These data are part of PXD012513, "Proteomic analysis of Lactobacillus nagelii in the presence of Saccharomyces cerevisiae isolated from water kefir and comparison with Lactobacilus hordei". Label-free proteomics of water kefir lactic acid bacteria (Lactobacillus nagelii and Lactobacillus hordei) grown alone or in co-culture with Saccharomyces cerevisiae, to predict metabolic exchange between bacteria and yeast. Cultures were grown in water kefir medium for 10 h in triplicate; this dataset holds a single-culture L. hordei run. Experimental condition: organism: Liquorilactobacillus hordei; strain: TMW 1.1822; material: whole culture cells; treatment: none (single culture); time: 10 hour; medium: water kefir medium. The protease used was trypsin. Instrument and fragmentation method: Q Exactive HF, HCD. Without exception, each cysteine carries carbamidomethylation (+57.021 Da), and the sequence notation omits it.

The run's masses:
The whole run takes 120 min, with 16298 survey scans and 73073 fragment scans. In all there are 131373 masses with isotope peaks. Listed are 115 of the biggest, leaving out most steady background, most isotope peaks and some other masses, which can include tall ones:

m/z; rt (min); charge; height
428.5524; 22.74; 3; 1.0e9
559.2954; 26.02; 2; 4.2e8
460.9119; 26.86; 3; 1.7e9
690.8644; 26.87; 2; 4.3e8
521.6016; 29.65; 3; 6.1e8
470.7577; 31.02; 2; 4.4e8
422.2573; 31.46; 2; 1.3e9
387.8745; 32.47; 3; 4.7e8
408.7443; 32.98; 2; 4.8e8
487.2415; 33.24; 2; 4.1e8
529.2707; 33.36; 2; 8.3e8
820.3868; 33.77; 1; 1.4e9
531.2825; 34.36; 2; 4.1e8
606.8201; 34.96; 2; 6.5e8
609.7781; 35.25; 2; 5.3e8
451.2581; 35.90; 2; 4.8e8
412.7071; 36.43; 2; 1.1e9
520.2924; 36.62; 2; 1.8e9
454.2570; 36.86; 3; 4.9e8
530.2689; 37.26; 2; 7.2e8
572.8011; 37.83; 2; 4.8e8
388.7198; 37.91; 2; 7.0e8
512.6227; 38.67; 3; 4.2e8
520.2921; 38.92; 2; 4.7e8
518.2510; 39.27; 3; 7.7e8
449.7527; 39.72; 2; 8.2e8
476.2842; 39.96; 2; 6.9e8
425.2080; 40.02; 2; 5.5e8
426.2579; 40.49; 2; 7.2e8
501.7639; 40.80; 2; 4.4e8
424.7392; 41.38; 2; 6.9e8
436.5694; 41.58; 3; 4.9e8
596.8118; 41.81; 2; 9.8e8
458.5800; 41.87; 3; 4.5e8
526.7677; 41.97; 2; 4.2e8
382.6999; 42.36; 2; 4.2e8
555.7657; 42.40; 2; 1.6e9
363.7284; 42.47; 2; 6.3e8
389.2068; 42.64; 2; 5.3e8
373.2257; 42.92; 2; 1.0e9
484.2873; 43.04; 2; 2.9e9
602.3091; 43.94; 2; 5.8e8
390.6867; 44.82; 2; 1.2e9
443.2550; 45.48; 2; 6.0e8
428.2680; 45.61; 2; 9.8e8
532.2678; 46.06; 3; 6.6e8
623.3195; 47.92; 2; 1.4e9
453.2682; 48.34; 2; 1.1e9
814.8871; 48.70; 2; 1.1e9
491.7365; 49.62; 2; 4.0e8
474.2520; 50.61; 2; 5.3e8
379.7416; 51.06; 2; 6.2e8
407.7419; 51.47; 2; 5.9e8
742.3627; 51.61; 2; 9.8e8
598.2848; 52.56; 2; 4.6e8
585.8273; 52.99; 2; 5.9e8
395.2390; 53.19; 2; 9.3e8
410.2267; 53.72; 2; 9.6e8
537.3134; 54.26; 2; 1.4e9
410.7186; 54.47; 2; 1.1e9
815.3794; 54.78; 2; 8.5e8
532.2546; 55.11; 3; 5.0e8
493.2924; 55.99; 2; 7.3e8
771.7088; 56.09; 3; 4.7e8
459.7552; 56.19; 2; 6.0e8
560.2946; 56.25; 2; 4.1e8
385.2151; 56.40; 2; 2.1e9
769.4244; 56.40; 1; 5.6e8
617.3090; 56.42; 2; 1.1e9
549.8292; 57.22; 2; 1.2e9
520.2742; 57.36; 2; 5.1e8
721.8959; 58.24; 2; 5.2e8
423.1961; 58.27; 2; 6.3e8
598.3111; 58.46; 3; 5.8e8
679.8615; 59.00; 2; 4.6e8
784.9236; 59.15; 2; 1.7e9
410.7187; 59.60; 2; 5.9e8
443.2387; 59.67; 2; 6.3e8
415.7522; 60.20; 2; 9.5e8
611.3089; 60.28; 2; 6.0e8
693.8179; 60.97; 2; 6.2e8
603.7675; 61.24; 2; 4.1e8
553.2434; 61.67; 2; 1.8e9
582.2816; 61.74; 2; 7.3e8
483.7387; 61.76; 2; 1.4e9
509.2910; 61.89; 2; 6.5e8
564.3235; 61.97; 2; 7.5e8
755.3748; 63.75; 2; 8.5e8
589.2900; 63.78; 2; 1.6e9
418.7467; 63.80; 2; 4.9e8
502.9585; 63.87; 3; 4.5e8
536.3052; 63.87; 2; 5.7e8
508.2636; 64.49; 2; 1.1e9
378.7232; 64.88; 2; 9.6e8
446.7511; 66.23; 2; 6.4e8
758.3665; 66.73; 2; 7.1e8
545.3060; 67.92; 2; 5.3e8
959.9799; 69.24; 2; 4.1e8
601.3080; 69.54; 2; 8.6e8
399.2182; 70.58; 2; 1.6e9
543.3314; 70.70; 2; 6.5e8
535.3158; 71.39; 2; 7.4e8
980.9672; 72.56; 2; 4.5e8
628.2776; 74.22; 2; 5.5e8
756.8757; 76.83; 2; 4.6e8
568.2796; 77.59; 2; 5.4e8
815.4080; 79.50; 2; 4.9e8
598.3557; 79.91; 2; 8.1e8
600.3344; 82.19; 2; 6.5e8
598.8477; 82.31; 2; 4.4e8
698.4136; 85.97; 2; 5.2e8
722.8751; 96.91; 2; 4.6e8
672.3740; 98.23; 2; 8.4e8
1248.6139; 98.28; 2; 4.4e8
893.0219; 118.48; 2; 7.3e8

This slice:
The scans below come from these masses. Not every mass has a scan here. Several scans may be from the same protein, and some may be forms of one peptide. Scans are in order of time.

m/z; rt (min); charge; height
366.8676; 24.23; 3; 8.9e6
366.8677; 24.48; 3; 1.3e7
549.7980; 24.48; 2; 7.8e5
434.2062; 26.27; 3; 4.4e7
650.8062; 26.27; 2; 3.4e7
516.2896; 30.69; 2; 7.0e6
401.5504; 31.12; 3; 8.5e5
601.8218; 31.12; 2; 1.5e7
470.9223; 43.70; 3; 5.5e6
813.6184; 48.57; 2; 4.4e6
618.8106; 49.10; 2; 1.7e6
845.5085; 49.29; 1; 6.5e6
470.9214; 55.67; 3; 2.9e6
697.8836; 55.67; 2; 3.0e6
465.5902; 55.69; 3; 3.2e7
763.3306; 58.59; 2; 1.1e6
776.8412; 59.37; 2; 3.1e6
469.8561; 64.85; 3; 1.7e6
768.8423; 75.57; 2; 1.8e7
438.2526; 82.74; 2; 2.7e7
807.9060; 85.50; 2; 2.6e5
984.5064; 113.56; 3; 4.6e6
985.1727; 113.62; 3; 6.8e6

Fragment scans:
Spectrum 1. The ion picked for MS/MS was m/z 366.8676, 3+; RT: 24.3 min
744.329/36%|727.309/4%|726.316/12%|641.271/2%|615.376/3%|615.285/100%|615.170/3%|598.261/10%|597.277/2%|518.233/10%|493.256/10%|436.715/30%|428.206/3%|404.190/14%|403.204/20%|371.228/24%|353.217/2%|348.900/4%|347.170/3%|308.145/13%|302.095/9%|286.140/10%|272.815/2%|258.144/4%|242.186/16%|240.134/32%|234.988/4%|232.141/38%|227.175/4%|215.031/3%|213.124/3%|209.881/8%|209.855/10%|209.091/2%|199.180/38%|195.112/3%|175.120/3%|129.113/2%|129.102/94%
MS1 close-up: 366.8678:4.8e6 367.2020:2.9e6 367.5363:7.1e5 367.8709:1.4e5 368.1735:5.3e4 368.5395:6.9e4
Likeliest peptide: IIKEPNGN[+0.9840]GR
Confidence: 0.98
Source protein: Arginine repressor (argR, A0A3S6QSQ9, Liquorilactobacillus hordei)
Fragment assignments: 129.113 is Imm-R, 175.120 is y1, 199.180 is a2, 227.175 is b2, 232.141 is y2, 240.134 is internal KE-18, 242.186 is internal IK, 258.144 is internal KE, 308.145 is y6^2, 347.170 is y3, 353.217 is internal IKE-18, 371.228 is internal IKE, 404.190 is y4, 428.206 is y8-17^2, 436.715 is y8^2, 493.256 is y9^2, 518.233 is y5, 598.261 is y6-17, 615.285 is y6, 726.316 is y7-18, 727.309 is y7-17, 744.329 is y7

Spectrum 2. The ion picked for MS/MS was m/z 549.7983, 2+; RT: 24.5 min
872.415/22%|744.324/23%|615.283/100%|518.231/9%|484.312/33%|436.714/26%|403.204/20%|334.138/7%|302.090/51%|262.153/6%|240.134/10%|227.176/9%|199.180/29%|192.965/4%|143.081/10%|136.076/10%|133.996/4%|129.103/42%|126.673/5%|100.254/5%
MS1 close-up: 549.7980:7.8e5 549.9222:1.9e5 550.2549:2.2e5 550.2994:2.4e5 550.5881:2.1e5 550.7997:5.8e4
The same neutral mass as scan 1, in a different charge state and at about the same time. A modification may sit on another residue here, which would move the fragments between the two sites. The peaks in common include scan 1's b2, y5, y6, y7 and y8^2.
Likeliest peptide: IIKEPN[+0.9840]GNGR
Confidence: 0.98
Source protein: Arginine repressor (argR, A0A3S6QSQ9, Liquorilactobacillus hordei)
Fragment assignments: 199.180 is a2, 227.176 is b2, 403.204 is y4, 436.714 is y8^2, 484.312 is b4, 518.231 is y5, 615.283 is y6, 744.324 is y7, 872.415 is y8

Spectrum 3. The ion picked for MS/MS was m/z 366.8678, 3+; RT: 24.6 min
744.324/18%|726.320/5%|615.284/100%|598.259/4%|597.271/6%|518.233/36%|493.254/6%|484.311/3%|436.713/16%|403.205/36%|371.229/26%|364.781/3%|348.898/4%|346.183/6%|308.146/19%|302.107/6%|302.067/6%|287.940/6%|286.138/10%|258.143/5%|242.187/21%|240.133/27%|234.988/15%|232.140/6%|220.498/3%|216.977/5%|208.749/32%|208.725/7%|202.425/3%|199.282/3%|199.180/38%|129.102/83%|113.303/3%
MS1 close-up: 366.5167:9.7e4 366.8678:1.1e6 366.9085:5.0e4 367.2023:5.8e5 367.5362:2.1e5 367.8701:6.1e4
The same neutral mass as scan 2, at another charge and at about the same time. The peaks in common include scan 2's b4, y4, y5, y6, y7 and y8^2.
Likeliest peptide: IIKEPN[+0.9840]GNGR
Confidence: 0.99
Source protein: Arginine repressor (argR, A0A3S6QSQ9, Liquorilactobacillus hordei)
Fragment assignments: 199.180 is a2, 232.140 is y2, 240.133 is internal KE-18, 242.187 is internal IK, 258.143 is internal KE, 308.146 is y6^2, 346.183 is y3, 371.229 is internal IKE, 403.205 is y4, 436.713 is y8^2, 484.311 is b4, 493.254 is y9^2, 518.233 is y5, 598.259 is y6-17, 615.284 is y6, 726.320 is y7-18, 744.324 is y7

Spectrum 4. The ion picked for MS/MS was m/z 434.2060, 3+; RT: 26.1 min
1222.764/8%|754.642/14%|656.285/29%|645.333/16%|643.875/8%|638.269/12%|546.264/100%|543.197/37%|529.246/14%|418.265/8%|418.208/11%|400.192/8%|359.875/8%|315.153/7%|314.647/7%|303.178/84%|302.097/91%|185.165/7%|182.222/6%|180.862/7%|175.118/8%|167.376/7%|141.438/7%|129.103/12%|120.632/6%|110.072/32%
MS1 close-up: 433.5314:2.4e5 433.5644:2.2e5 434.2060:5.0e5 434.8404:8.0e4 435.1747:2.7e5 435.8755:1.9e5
Likeliest peptide: GHTSCLVQDQR
Confidence: 0.99
Source protein: D-alanine aminotransferase (BSQ49_05380, A0A3Q8C9G4, Liquorilactobacillus hordei)
Fragment assignments: 110.072 is Imm-H, 175.118 is y1, 303.178 is y2, 400.192 is y3-18, 418.208 is y3, 529.246 is y4-17, 543.197 is b5, 546.264 is y4, 638.269 is b6-18, 645.333 is y5, 656.285 is b6

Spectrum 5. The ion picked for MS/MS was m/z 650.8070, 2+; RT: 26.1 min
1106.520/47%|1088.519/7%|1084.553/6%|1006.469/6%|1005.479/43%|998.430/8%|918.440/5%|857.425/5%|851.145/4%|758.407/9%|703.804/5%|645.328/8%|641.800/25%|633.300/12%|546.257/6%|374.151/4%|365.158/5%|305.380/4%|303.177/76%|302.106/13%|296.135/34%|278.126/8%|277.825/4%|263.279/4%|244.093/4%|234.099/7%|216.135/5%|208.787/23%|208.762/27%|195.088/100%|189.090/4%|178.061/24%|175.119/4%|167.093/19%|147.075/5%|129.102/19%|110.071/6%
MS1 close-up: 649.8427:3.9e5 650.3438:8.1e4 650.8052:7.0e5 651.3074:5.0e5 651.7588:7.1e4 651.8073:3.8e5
The same neutral mass as scan 4, in a different charge state and at about the same time. Shared peaks include that scan's y1, y2, y4 and y5.
Likeliest peptide: GHTSCLVQDQR
Confidence: 0.99
Source protein: D-alanine aminotransferase (BSQ49_05380, A0A3Q8C9G4, Liquorilactobacillus hordei)
Fragment assignments: 110.071 is Imm-H, 167.093 is a2, 175.119 is y1, 195.088 is b2, 244.093 is internal QD, 278.126 is b3-18, 296.135 is b3, 303.177 is y2, 365.158 is b4-18, 546.257 is y4, 641.800 is p-18^2, 645.328 is y5, 758.407 is y6, 918.440 is y7, 998.430 is b9, 1005.479 is y8, 1088.519 is y9-18, 1106.520 is y9

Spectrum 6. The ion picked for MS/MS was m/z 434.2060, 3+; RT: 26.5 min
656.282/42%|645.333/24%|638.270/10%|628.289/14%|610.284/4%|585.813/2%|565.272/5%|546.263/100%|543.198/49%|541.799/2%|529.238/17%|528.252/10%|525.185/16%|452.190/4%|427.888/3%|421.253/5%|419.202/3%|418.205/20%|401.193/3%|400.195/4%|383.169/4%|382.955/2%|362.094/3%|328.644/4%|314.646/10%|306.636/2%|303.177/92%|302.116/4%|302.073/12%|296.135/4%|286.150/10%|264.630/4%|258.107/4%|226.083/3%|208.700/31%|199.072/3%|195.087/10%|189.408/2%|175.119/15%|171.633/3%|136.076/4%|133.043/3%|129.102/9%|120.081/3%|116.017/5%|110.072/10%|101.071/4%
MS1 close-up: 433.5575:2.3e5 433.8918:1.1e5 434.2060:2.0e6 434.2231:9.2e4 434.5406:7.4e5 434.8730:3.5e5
The same precursor as scan 4 and at about the same time. The peaks in common include that scan's b5, b6, y1, y2, y3, y4 and y5.
Likeliest peptide: GHTSCLVQDQR
Confidence: 0.99
Source protein: D-alanine aminotransferase (BSQ49_05380, A0A3Q8C9G4, Liquorilactobacillus hordei)
Fragment assignments: 101.071 is Imm-Q, 110.072 is Imm-H, 133.043 is Imm-C(cam), 175.119 is y1, 195.087 is b2, 264.630 is y4-18^2, 286.150 is y2-17, 296.135 is b3, 303.177 is y2, 328.644 is b6^2, 383.169 is b4, 400.195 is y3-18, 418.205 is y3, 525.185 is b5-18, 528.252 is y4-18, 529.238 is y4-17, 543.198 is b5, 546.263 is y4, 628.289 is a6, 638.270 is b6-18, 645.333 is y5, 656.282 is b6

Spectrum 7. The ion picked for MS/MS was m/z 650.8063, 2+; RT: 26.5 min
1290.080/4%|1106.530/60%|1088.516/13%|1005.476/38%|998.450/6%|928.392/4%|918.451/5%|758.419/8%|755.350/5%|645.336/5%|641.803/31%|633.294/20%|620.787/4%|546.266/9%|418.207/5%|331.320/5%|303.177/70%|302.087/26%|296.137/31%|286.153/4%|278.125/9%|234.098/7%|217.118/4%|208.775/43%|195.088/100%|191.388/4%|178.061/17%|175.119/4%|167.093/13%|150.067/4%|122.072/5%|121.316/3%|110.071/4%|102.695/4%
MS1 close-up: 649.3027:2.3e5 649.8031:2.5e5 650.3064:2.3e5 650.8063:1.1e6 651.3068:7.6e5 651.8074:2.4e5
The same precursor as scan 5 and at about the same time. Shared peaks include that scan's y1, y2, y4, y5, y6, y7, y8 and y9.
Likeliest peptide: GHTSCLVQDQR
Confidence: 0.99
Source protein: D-alanine aminotransferase (BSQ49_05380, A0A3Q8C9G4, Liquorilactobacillus hordei)
Fragment assignments: 110.071 is Imm-H, 167.093 is a2, 175.119 is y1, 195.088 is b2, 278.125 is b3-18, 286.153 is y2-17, 296.137 is b3, 303.177 is y2, 418.207 is y3, 546.266 is y4, 641.803 is p-18^2, 645.336 is y5, 755.350 is b7, 758.419 is y6, 918.451 is y7, 998.450 is b9, 1005.476 is y8, 1088.516 is y9-18, 1106.530 is y9

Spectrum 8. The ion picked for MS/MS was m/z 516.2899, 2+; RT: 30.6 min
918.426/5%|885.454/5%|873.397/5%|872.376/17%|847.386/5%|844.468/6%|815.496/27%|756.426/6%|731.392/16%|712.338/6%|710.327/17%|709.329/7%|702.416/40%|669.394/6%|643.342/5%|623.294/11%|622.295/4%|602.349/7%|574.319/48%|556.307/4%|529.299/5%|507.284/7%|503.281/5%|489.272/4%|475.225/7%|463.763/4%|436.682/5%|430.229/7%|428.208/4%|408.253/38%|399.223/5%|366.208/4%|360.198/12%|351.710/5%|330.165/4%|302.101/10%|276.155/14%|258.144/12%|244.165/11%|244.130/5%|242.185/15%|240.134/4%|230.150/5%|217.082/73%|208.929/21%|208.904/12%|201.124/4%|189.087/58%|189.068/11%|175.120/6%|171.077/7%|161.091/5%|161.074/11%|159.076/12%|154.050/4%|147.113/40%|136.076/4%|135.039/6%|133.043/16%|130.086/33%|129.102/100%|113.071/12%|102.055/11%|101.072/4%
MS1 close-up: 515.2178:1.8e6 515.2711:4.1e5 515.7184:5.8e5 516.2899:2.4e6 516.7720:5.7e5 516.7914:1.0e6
Likeliest peptide: SELKANLEK
Confidence: 0.99
Source protein: D-alanine aminotransferase (BSQ49_05380, A0A3Q8C9G4, Liquorilactobacillus hordei)
Fragment assignments: 102.055 is Imm-E, 129.102 is y1-18, 130.086 is y1-17, 147.113 is y1, 189.087 is a2, 217.082 is b2, 242.185 is internal LK, 258.144 is y2-18, 276.155 is y2, 330.165 is b3, 351.710 is y6^2, 408.253 is y7^2, 463.763 is y8-18^2, 503.281 is y4, 507.284 is p-18^2, 529.299 is b5, 556.307 is y5-18, 574.319 is y5, 643.342 is b6, 702.416 is y6, 756.426 is b7, 815.496 is y7

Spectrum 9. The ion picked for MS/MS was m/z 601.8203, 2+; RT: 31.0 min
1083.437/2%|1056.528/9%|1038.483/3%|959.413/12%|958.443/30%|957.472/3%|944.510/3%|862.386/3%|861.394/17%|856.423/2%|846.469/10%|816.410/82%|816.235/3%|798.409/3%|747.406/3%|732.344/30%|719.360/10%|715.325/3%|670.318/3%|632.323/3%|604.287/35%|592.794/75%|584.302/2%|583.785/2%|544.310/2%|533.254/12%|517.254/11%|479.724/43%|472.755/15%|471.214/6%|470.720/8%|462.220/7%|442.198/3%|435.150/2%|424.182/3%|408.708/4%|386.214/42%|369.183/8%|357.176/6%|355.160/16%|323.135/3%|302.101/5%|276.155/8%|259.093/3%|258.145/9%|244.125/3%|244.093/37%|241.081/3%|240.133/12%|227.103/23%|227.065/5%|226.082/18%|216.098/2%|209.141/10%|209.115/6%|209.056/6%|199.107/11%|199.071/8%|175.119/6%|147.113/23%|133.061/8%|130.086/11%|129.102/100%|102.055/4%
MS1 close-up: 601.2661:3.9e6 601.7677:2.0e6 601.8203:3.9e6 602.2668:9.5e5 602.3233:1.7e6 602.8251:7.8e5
Likeliest peptide: DQIVERDTVK
Confidence: 0.99
Source protein: D-alanine aminotransferase (BSQ49_05380, A0A3Q8C9G4, Liquorilactobacillus hordei)
Fragment assignments: 102.055 is Imm-E, 129.102 is y1-18, 130.086 is y1-17, 147.113 is y1, 216.098 is a2, 226.082 is b2-18, 227.065 is b2-17, 244.093 is b2, 357.176 is b3, 470.720 is b8-17^2, 544.310 is y9^2, 747.406 is y6, 846.469 is y7, 856.423 is b7, 957.472 is b8, 1056.528 is b9

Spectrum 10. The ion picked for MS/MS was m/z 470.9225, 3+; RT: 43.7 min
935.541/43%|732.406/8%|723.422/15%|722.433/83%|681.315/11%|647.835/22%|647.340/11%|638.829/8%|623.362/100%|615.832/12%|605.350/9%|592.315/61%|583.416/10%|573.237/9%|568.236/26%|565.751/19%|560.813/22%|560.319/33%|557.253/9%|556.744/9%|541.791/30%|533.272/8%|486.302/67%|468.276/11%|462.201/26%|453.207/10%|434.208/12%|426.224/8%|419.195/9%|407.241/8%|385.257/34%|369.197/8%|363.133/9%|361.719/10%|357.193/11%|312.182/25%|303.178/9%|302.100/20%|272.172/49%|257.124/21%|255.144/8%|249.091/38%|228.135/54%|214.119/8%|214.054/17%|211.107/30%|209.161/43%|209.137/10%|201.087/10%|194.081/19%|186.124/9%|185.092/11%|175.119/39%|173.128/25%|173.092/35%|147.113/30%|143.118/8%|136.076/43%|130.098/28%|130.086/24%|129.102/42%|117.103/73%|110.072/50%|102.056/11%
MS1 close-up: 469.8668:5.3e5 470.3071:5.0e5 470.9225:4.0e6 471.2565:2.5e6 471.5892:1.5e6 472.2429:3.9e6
Likeliest peptide: VQTM[+15.9949]NVVHTLPR
Confidence: 0.99
Source protein: Arginine repressor (argR, A0A3S6QSQ9, Liquorilactobacillus hordei)
Fragment assignments: 110.072 is Imm-H, 175.119 is y1, 186.124 is internal NV-28, 211.107 is b2-17, 214.119 is internal NV, 228.135 is b2, 249.091 is internal TM[+15.9949], 255.144 is y2-17, 272.172 is y2, 303.178 is y5-18^2, 312.182 is y5^2, 361.719 is y6^2, 363.133 is internal TM[+15.9949]N, 385.257 is y3, 462.201 is internal TM[+15.9949]NV, 468.276 is y8^2, 486.302 is y4, 533.272 is y9-17^2, 541.791 is y9^2, 560.319 is y10-64^2, 573.237 is b5-17, 592.315 is y10^2, 605.350 is y5-18, 623.362 is y5, 647.340 is y11-18^2, 647.835 is y11-17^2, 722.433 is y6, 935.541 is y8

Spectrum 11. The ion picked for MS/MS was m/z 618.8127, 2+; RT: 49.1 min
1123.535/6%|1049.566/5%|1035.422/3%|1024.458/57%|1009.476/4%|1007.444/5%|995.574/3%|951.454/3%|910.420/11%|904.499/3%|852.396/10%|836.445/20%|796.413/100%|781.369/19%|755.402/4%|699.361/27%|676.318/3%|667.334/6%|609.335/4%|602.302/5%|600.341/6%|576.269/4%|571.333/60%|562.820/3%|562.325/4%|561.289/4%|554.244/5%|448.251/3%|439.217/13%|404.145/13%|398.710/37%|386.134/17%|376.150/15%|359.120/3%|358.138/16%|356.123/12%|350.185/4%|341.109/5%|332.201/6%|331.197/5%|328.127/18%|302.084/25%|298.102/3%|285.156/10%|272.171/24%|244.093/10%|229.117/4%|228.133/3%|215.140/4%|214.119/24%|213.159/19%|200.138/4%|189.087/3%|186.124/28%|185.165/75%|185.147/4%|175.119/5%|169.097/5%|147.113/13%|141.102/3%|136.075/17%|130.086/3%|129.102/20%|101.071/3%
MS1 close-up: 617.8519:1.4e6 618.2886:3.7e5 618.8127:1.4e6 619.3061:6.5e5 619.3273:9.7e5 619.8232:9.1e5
Likeliest peptide: LVNENLDYEK
Confidence: 0.90
Source protein: histidine kinase (BSQ49_08485, A0A3Q8CCQ0, Liquorilactobacillus hordei)
Fragment assignments: 129.102 is y1-18, 130.086 is y1-17, 136.075 is Imm-Y, 147.113 is y1, 185.165 is a2, 213.159 is b2, 358.138 is internal NEN, 439.217 is y3, 554.244 is y4, 667.334 is y5, 781.369 is y6, 910.420 is y7, 1007.444 is y8-17, 1024.458 is y8, 1123.535 is y9

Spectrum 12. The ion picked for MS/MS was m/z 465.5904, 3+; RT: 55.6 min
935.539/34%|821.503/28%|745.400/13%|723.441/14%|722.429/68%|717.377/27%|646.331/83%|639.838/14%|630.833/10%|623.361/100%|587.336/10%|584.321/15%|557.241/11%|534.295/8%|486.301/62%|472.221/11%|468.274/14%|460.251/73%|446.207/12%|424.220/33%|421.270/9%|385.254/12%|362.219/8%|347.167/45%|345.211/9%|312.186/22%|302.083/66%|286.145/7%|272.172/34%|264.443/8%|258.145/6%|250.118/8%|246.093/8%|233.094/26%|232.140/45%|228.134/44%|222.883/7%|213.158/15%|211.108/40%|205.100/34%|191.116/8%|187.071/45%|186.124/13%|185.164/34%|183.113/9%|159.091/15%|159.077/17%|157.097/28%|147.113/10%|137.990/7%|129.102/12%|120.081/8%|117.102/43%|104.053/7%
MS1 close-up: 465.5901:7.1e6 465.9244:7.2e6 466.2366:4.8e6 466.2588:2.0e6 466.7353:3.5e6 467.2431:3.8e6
Compared with scan 10, this peptide measures about 16.00 Da lighter. The peaks in common include scan 10's y2, y3, y4, y5, y5^2, y6, y8 and y8^2. Shifted by that mass, divided by the ion's charge: scan 10's y10^2 to 584.321.
Likeliest peptide: VQTMNVVHTLPR
Confidence: 0.99
Source protein: Arginine repressor (argR, A0A3S6QSQ9, Liquorilactobacillus hordei)
Fragment assignments: 104.053 is Imm-M, 211.108 is b2-17, 228.134 is b2, 272.172 is y2, 312.186 is y5^2, 385.254 is y3, 446.207 is internal TMNV, 468.274 is y8^2, 486.301 is y4, 557.241 is b5-17, 584.321 is y10^2, 623.361 is y5, 639.838 is y11-17^2, 722.429 is y6, 821.503 is y7, 935.539 is y8

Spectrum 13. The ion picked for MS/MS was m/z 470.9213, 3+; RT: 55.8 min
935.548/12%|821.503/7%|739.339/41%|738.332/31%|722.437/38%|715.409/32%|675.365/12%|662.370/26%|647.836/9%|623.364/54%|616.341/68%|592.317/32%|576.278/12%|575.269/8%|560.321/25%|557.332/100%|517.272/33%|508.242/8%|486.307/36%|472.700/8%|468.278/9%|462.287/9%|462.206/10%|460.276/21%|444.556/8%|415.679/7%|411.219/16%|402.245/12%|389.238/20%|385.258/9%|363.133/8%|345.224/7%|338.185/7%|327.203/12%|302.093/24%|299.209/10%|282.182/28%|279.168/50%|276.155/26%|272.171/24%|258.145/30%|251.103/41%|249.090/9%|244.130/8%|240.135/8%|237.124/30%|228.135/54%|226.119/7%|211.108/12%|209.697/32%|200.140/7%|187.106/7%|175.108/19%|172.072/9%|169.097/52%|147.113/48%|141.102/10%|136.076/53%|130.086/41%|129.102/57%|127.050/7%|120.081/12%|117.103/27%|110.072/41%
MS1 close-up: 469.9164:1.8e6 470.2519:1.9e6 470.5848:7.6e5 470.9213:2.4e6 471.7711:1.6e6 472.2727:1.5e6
Same precursor as scan 10, but 12 min later. Shared peaks include scan 10's y2, y3, y4, y5, y6, y8, y8^2 and y10^2.
Likeliest peptide: VQTM[+15.9949]NVVHTLPR
Confidence: 0.99
Source protein: Arginine repressor (argR, A0A3S6QSQ9, Liquorilactobacillus hordei)
Fragment assignments: 110.072 is Imm-H, 200.140 is a2, 211.108 is b2-17, 228.135 is b2, 272.171 is y2, 338.185 is internal VHT, 363.133 is internal TM[+15.9949]N, 385.258 is y3, 402.245 is y7-18^2, 462.206 is internal TM[+15.9949]NV, 468.278 is y8^2, 486.307 is y4, 560.321 is y10-64^2, 592.317 is y10^2, 623.364 is y5, 647.836 is y11-17^2, 722.437 is y6, 821.503 is y7, 935.548 is y8
Apparently also in the isolation window: TTDKEYLPAIEK (3+), giving 147.113 is y1, 276.155 is y2, 389.238 is y3, 460.276 is y4, 557.332 is y5, 575.269 is b5, 738.332 is b6

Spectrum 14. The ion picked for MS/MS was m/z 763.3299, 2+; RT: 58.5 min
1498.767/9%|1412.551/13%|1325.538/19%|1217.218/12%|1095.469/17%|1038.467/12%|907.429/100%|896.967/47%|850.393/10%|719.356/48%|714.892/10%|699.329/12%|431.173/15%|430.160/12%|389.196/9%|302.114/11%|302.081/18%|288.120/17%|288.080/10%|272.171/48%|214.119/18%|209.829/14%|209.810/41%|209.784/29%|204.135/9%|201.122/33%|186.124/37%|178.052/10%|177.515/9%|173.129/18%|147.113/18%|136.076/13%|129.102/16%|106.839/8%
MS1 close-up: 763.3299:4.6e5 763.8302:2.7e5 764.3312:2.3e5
Likeliest peptide: ISDDGMGMSDEQLK
Confidence: 0.99
Source protein: histidine kinase (BSQ49_08485, A0A3Q8CCQ0, Liquorilactobacillus hordei)
Fragment assignments: 129.102 is y1-18, 147.113 is y1, 173.129 is a2, 201.122 is b2, 288.080 is internal DDG, 431.173 is b4, 719.356 is y6, 850.393 is y7, 907.429 is y8, 1038.467 is y9, 1095.469 is y10, 1325.538 is y12, 1412.551 is y13

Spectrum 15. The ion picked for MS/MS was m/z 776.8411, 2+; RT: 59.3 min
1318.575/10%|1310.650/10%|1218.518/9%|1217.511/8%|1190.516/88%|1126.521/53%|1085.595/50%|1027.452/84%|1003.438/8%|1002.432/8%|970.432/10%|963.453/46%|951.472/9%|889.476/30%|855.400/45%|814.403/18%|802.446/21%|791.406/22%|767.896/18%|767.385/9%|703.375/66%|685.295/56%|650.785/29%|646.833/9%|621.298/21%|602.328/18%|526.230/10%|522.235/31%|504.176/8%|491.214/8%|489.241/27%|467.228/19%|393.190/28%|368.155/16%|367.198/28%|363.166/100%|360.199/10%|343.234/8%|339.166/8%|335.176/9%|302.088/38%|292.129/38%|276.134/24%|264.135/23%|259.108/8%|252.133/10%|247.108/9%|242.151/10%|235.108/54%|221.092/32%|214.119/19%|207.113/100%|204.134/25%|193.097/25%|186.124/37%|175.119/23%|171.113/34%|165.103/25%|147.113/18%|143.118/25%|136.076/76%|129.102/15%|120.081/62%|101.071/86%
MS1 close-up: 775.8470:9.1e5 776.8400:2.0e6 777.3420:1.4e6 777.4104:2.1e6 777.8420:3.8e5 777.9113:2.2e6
Likeliest peptide: AYQYGDGLYEAM[+15.9949]R
Confidence: 0.99
Source protein: D-alanine aminotransferase (BSQ49_05380, A0A3Q8C9G4, Liquorilactobacillus hordei)
Fragment assignments: 101.071 is Imm-Q, 136.076 is Imm-Y, 175.119 is y1, 207.113 is a2, 235.108 is b2, 335.176 is a3, 363.166 is b3, 393.190 is y3, 522.235 is y4, 526.230 is b4, 621.298 is y5-64, 650.785 is y11-18^2, 685.295 is y5, 791.406 is y7-64, 855.400 is y7, 963.453 is y9-64, 970.432 is y8, 1027.452 is y9, 1126.521 is y10-64, 1190.516 is y10, 1318.575 is y11

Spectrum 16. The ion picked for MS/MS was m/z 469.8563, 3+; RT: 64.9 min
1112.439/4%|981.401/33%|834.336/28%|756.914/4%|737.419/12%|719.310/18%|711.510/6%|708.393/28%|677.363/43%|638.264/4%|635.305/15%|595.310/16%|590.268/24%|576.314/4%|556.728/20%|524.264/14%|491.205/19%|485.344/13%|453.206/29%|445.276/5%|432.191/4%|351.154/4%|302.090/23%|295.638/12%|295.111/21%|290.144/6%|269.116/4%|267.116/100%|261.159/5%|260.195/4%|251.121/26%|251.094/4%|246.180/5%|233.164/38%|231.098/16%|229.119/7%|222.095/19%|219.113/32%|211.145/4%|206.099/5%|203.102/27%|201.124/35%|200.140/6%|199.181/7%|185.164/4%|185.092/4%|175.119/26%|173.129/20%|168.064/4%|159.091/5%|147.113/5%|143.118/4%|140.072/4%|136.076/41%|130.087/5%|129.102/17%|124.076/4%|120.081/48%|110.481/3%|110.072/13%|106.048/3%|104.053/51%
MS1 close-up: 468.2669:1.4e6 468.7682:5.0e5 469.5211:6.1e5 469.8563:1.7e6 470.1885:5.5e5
Likeliest peptide: MYMFDEHYDR selected as M+1
Confidence: 0.99
Source protein: D-alanine aminotransferase (BSQ49_05380, A0A3Q8C9G4, Liquorilactobacillus hordei)
Fragment assignments: 104.053 is Imm-M, 110.072 is Imm-H, 120.081 is Imm-F, 136.076 is Imm-Y, 175.119 is y1, 267.116 is a2, 290.144 is y2, 295.111 is b2, 295.638 is y4^2, 351.154 is y5-18^2, 453.206 is y3, 491.205 is y7^2, 556.728 is y8^2, 590.268 is y4, 638.264 is y9^2, 719.310 is y5, 834.336 is y6, 981.401 is y7, 1112.439 is y8

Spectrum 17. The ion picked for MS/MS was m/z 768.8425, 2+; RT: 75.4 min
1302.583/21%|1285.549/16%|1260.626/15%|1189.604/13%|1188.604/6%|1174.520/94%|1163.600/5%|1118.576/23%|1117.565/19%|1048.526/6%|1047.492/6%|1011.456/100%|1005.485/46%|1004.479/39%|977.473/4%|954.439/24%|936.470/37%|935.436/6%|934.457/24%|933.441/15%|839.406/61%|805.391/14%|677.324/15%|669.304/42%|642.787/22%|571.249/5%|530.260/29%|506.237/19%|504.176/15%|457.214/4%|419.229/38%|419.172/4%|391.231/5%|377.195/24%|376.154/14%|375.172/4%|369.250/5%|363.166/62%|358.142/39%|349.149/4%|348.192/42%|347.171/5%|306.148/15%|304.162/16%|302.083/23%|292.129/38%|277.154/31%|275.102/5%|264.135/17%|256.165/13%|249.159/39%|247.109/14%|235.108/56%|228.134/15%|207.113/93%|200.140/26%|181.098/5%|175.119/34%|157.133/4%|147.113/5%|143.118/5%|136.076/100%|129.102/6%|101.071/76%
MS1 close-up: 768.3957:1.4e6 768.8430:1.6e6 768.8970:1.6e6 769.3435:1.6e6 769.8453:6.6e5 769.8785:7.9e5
Compared with scan 15, this peptide measures about 16.00 Da lighter. Shared peaks include scan 15's b2, b3 and y1. Shifted by that mass: scan 15's y3 to 377.195, y4 to 506.237, y5 to 669.304, y7 to 839.406, y8 to 954.439.
Likeliest peptide: AYQYGDGLYEAMR
Confidence: 0.99
Source protein: D-alanine aminotransferase (BSQ49_05380, A0A3Q8C9G4, Liquorilactobacillus hordei)
Fragment assignments: 101.071 is Imm-Q, 136.076 is Imm-Y, 175.119 is y1, 207.113 is a2, 235.108 is b2, 264.135 is internal YQ-28, 292.129 is internal YQ, 349.149 is internal QYG, 363.166 is b3, 377.195 is y3, 506.237 is y4, 642.787 is y11-18^2, 669.304 is y5, 839.406 is y7, 954.439 is y8, 1011.456 is y9, 1174.520 is y10, 1285.549 is y11-17, 1302.583 is y11
Apparently also in the isolation window: LYAAIAQQFPEER (2+), giving 277.154 is b2, 304.162 is y2, 348.192 is b3, 419.229 is b4, 530.260 is y4, 677.324 is y5, 933.441 is y7, 1004.479 is y8, 1117.565 is y9, 1188.604 is y10

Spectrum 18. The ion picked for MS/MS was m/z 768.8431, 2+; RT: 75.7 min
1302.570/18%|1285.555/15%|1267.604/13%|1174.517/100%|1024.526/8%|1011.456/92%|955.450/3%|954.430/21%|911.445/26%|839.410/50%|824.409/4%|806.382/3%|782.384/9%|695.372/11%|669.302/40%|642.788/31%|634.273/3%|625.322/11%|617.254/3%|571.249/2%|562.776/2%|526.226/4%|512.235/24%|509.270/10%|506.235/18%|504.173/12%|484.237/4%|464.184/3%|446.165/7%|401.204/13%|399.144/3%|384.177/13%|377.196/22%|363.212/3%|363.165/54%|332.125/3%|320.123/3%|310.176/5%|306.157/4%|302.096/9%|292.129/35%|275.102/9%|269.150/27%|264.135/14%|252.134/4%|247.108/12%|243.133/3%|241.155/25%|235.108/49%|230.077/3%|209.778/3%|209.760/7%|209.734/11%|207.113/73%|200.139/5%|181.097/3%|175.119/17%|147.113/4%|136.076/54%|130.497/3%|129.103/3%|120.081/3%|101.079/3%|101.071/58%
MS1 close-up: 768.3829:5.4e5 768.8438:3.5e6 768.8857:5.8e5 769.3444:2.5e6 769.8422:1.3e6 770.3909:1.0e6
The same precursor as scan 17 and at about the same time. Recurring here: that scan's y3, y4, y5, y7, y8, y9, y10 and y11.
Likeliest peptide: AYQYGDGLYEAMR
Confidence: 0.99
Source protein: D-alanine aminotransferase (BSQ49_05380, A0A3Q8C9G4, Liquorilactobacillus hordei)
Fragment assignments: 101.071 is Imm-Q, 136.076 is Imm-Y, 175.119 is y1, 207.113 is a2, 230.077 is internal GDG, 235.108 is b2, 264.135 is internal YQ-28, 292.129 is internal YQ, 306.157 is y2, 332.125 is internal EAM, 363.165 is b3, 377.196 is y3, 506.235 is y4, 526.226 is b4, 642.788 is y11-18^2, 669.302 is y5, 782.384 is y6, 839.410 is y7, 954.430 is y8, 1011.456 is y9, 1174.517 is y10, 1285.555 is y11-17, 1302.570 is y11

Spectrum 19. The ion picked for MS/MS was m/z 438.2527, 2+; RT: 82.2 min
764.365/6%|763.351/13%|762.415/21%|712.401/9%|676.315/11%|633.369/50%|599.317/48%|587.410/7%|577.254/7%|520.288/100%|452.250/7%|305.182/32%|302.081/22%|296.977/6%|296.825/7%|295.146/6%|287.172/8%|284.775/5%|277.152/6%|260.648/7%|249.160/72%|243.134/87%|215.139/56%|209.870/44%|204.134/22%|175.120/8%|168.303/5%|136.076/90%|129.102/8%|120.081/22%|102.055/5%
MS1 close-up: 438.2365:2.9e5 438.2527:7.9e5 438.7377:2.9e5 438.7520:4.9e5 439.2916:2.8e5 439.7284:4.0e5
Likeliest peptide: LELPFTR
Confidence: 0.90
Source protein: D-alanine aminotransferase (BSQ49_05380, A0A3Q8C9G4, Liquorilactobacillus hordei)
Fragment assignments: 102.055 is Imm-E, 120.081 is Imm-F, 175.120 is y1, 215.139 is a2, 243.134 is b2, 260.648 is y4^2, 520.288 is y4, 633.369 is y5, 762.415 is y6
Apparently also in the isolation window: YLFFTGK (2+), giving 204.134 is y2, 277.152 is b2, 305.182 is y3, 452.250 is y4, 599.317 is y5, 712.401 is y6

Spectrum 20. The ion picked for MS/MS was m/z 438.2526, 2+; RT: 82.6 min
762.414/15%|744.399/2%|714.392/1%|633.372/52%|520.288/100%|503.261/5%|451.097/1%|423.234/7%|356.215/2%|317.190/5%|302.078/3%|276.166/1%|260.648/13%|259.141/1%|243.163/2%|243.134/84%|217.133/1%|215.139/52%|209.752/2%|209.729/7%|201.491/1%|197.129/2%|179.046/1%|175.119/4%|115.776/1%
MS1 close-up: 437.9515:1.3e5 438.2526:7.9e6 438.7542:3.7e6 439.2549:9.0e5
Same precursor as scan 19 and at about the same time. Recurring here: that scan's b2, y1, y4, y4^2, y5 and y6.
Likeliest peptide: LELPFTR
Confidence: 0.99
Source protein: D-alanine aminotransferase (BSQ49_05380, A0A3Q8C9G4, Liquorilactobacillus hordei)
Fragment assignments: 175.119 is y1, 215.139 is a2, 243.134 is b2, 259.141 is y2-17, 260.648 is y4^2, 276.166 is y2, 317.190 is y5^2, 356.215 is b3, 423.234 is y3, 503.261 is y4-17, 520.288 is y4, 633.372 is y5, 744.399 is y6-18, 762.414 is y6

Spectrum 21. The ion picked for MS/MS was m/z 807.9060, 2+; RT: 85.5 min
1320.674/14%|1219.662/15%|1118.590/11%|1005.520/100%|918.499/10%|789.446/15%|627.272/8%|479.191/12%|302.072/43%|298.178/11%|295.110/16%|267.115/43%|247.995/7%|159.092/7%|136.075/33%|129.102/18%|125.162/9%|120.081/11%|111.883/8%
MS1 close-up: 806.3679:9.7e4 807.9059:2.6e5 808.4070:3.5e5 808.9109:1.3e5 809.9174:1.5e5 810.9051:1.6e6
Likeliest peptide: MYTTISESVIDVTR
Confidence: 0.90
Source protein: Arginine repressor (argR, A0A3S6QSQ9, Liquorilactobacillus hordei)
Fragment assignments: 136.075 is Imm-Y, 267.115 is a2, 295.110 is b2, 479.191 is b4-18, 789.446 is y7, 918.499 is y8, 1005.520 is y9, 1118.590 is y10, 1219.662 is y11

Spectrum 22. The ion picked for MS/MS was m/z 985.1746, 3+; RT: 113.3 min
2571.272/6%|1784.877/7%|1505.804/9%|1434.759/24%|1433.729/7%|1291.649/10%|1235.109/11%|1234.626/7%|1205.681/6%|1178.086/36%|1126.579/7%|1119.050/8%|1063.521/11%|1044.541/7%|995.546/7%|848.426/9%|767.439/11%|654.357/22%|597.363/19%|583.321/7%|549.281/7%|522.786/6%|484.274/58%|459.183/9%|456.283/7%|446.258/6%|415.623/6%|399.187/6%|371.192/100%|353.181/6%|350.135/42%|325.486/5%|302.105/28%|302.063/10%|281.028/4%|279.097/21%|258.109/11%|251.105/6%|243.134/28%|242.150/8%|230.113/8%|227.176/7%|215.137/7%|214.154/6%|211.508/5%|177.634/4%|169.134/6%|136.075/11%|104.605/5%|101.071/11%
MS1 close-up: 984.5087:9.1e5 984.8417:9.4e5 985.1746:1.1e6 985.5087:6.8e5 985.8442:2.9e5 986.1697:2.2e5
Likeliest peptide: IEQLITQNDIGTQEELMEVLAHEGIK selected as M+2
Confidence: 0.90
Source protein: Arginine repressor (argR, A0A3S6QSQ9, Liquorilactobacillus hordei)
Fragment assignments: 101.071 is Imm-Q, 214.154 is internal QL-28, 215.137 is a2, 227.176 is internal LI, 230.113 is internal TQ, 242.150 is internal QL, 243.134 is b2, 258.109 is internal EQ, 353.181 is b3-18, 371.192 is b3, 446.258 is y4, 456.283 is a4, 459.183 is internal TQND, 484.274 is b4, 583.321 is y5, 597.363 is b5, 654.357 is y6, 767.439 is y7, 995.546 is y9, 1063.521 is y19^2, 1119.050 is y20-17^2, 1126.579 is y10, 1178.086 is y21^2, 1234.626 is y22^2

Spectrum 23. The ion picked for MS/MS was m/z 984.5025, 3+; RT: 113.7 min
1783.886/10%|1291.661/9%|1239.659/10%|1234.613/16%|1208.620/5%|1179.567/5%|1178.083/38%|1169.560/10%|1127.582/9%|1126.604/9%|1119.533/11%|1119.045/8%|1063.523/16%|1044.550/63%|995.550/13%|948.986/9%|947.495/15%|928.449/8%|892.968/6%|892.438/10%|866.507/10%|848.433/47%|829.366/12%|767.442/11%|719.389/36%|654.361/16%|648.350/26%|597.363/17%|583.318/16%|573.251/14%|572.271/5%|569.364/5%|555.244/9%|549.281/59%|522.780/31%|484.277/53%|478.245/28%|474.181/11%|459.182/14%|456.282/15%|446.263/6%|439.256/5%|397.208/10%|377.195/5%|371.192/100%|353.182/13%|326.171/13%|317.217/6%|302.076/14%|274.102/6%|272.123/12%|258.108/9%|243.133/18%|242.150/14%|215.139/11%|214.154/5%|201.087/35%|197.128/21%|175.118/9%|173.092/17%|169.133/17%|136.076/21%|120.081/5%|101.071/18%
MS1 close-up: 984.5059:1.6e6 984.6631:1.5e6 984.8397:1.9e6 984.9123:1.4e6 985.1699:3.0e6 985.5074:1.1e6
Likeliest peptide: IEQLITQNDIGTQEELMEVLAHEGIK
Confidence: 0.99
Source protein: Arginine repressor (argR, A0A3S6QSQ9, Liquorilactobacillus hordei)
Fragment assignments: 101.071 is Imm-Q, 215.139 is a2, 243.133 is b2, 317.217 is y3, 353.182 is b3-18, 371.192 is b3, 446.263 is y4, 456.282 is a4, 459.182 is internal TQND, 484.277 is b4, 569.364 is a5, 583.318 is y5, 597.363 is b5, 654.361 is y6, 767.442 is y7, 866.507 is y8, 892.438 is y16^2, 948.986 is y17^2, 995.550 is y9, 1063.523 is y19^2, 1119.045 is y20-17^2, 1126.604 is y10, 1169.560 is y21-17^2, 1178.083 is y21^2, 1208.620 is b11-17, 1234.613 is y22^2, 1239.659 is y11, 1783.886 is y16

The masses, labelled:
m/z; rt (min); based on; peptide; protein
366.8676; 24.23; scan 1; IIKEPNGN[+0.9840]GR; argR
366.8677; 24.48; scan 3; IIKEPN[+0.9840]GNGR; argR
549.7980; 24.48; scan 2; IIKEPN[+0.9840]GNGR; argR
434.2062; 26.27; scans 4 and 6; GHTSCLVQDQR; D-alanine aminotransferase (A0A3Q8C9G4)
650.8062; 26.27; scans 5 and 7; GHTSCLVQDQR; D-alanine aminotransferase (A0A3Q8C9G4)
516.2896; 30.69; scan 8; SELKANLEK; D-alanine aminotransferase (A0A3Q8C9G4)
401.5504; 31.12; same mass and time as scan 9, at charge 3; DQIVERDTVK; D-alanine aminotransferase (A0A3Q8C9G4)
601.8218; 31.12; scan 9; DQIVERDTVK; D-alanine aminotransferase (A0A3Q8C9G4)
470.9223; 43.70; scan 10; VQTM[+15.9949]NVVHTLPR; argR
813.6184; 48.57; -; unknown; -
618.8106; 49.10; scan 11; LVNENLDYEK; histidine kinase (A0A3Q8CCQ0)
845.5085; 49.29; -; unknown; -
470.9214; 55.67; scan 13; VQTM[+15.9949]NVVHTLPR; argR
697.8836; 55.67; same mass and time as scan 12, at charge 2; VQTMNVVHTLPR; argR
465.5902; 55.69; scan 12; VQTMNVVHTLPR; argR
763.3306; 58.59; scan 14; ISDDGMGMSDEQLK; histidine kinase (A0A3Q8CCQ0)
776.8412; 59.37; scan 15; AYQYGDGLYEAM[+15.9949]R; D-alanine aminotransferase (A0A3Q8C9G4)
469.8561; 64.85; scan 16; MYMFDEHYDR selected as M+1; D-alanine aminotransferase (A0A3Q8C9G4)
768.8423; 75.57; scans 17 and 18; AYQYGDGLYEAMR; D-alanine aminotransferase (A0A3Q8C9G4)
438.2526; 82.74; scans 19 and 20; LELPFTR; D-alanine aminotransferase (A0A3Q8C9G4)
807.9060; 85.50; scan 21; MYTTISESVIDVTR; argR
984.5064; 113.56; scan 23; IEQLITQNDIGTQEELMEVLAHEGIK; argR
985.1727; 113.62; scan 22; IEQLITQNDIGTQEELMEVLAHEGIK selected as M+2; argR

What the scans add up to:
- Scans 1, 2, 3, 10, 12, 13, 21, 22 and 23: 4 peptides of Arginine repressor (argR, A0A3S6QSQ9, Liquorilactobacillus hordei). These scans cover residues 10-35, 50-59 and 76-101 of its 154 residues.
- Scans 4, 5, 6, 7, 8, 9, 15, 16, 17, 18, 19 and 20: 6 peptides of D-alanine aminotransferase (BSQ49_05380, A0A3Q8C9G4, Liquorilactobacillus hordei). These scans cover residues 7-16, 23-35, 41-50, 60-75 and 130-140 of its 279 residues.
- Scans 11 and 14: 2 peptides of histidine kinase (BSQ49_08485, A0A3Q8CCQ0, Liquorilactobacillus hordei). These scans cover residues 313-322 and 411-424 of its 483 residues.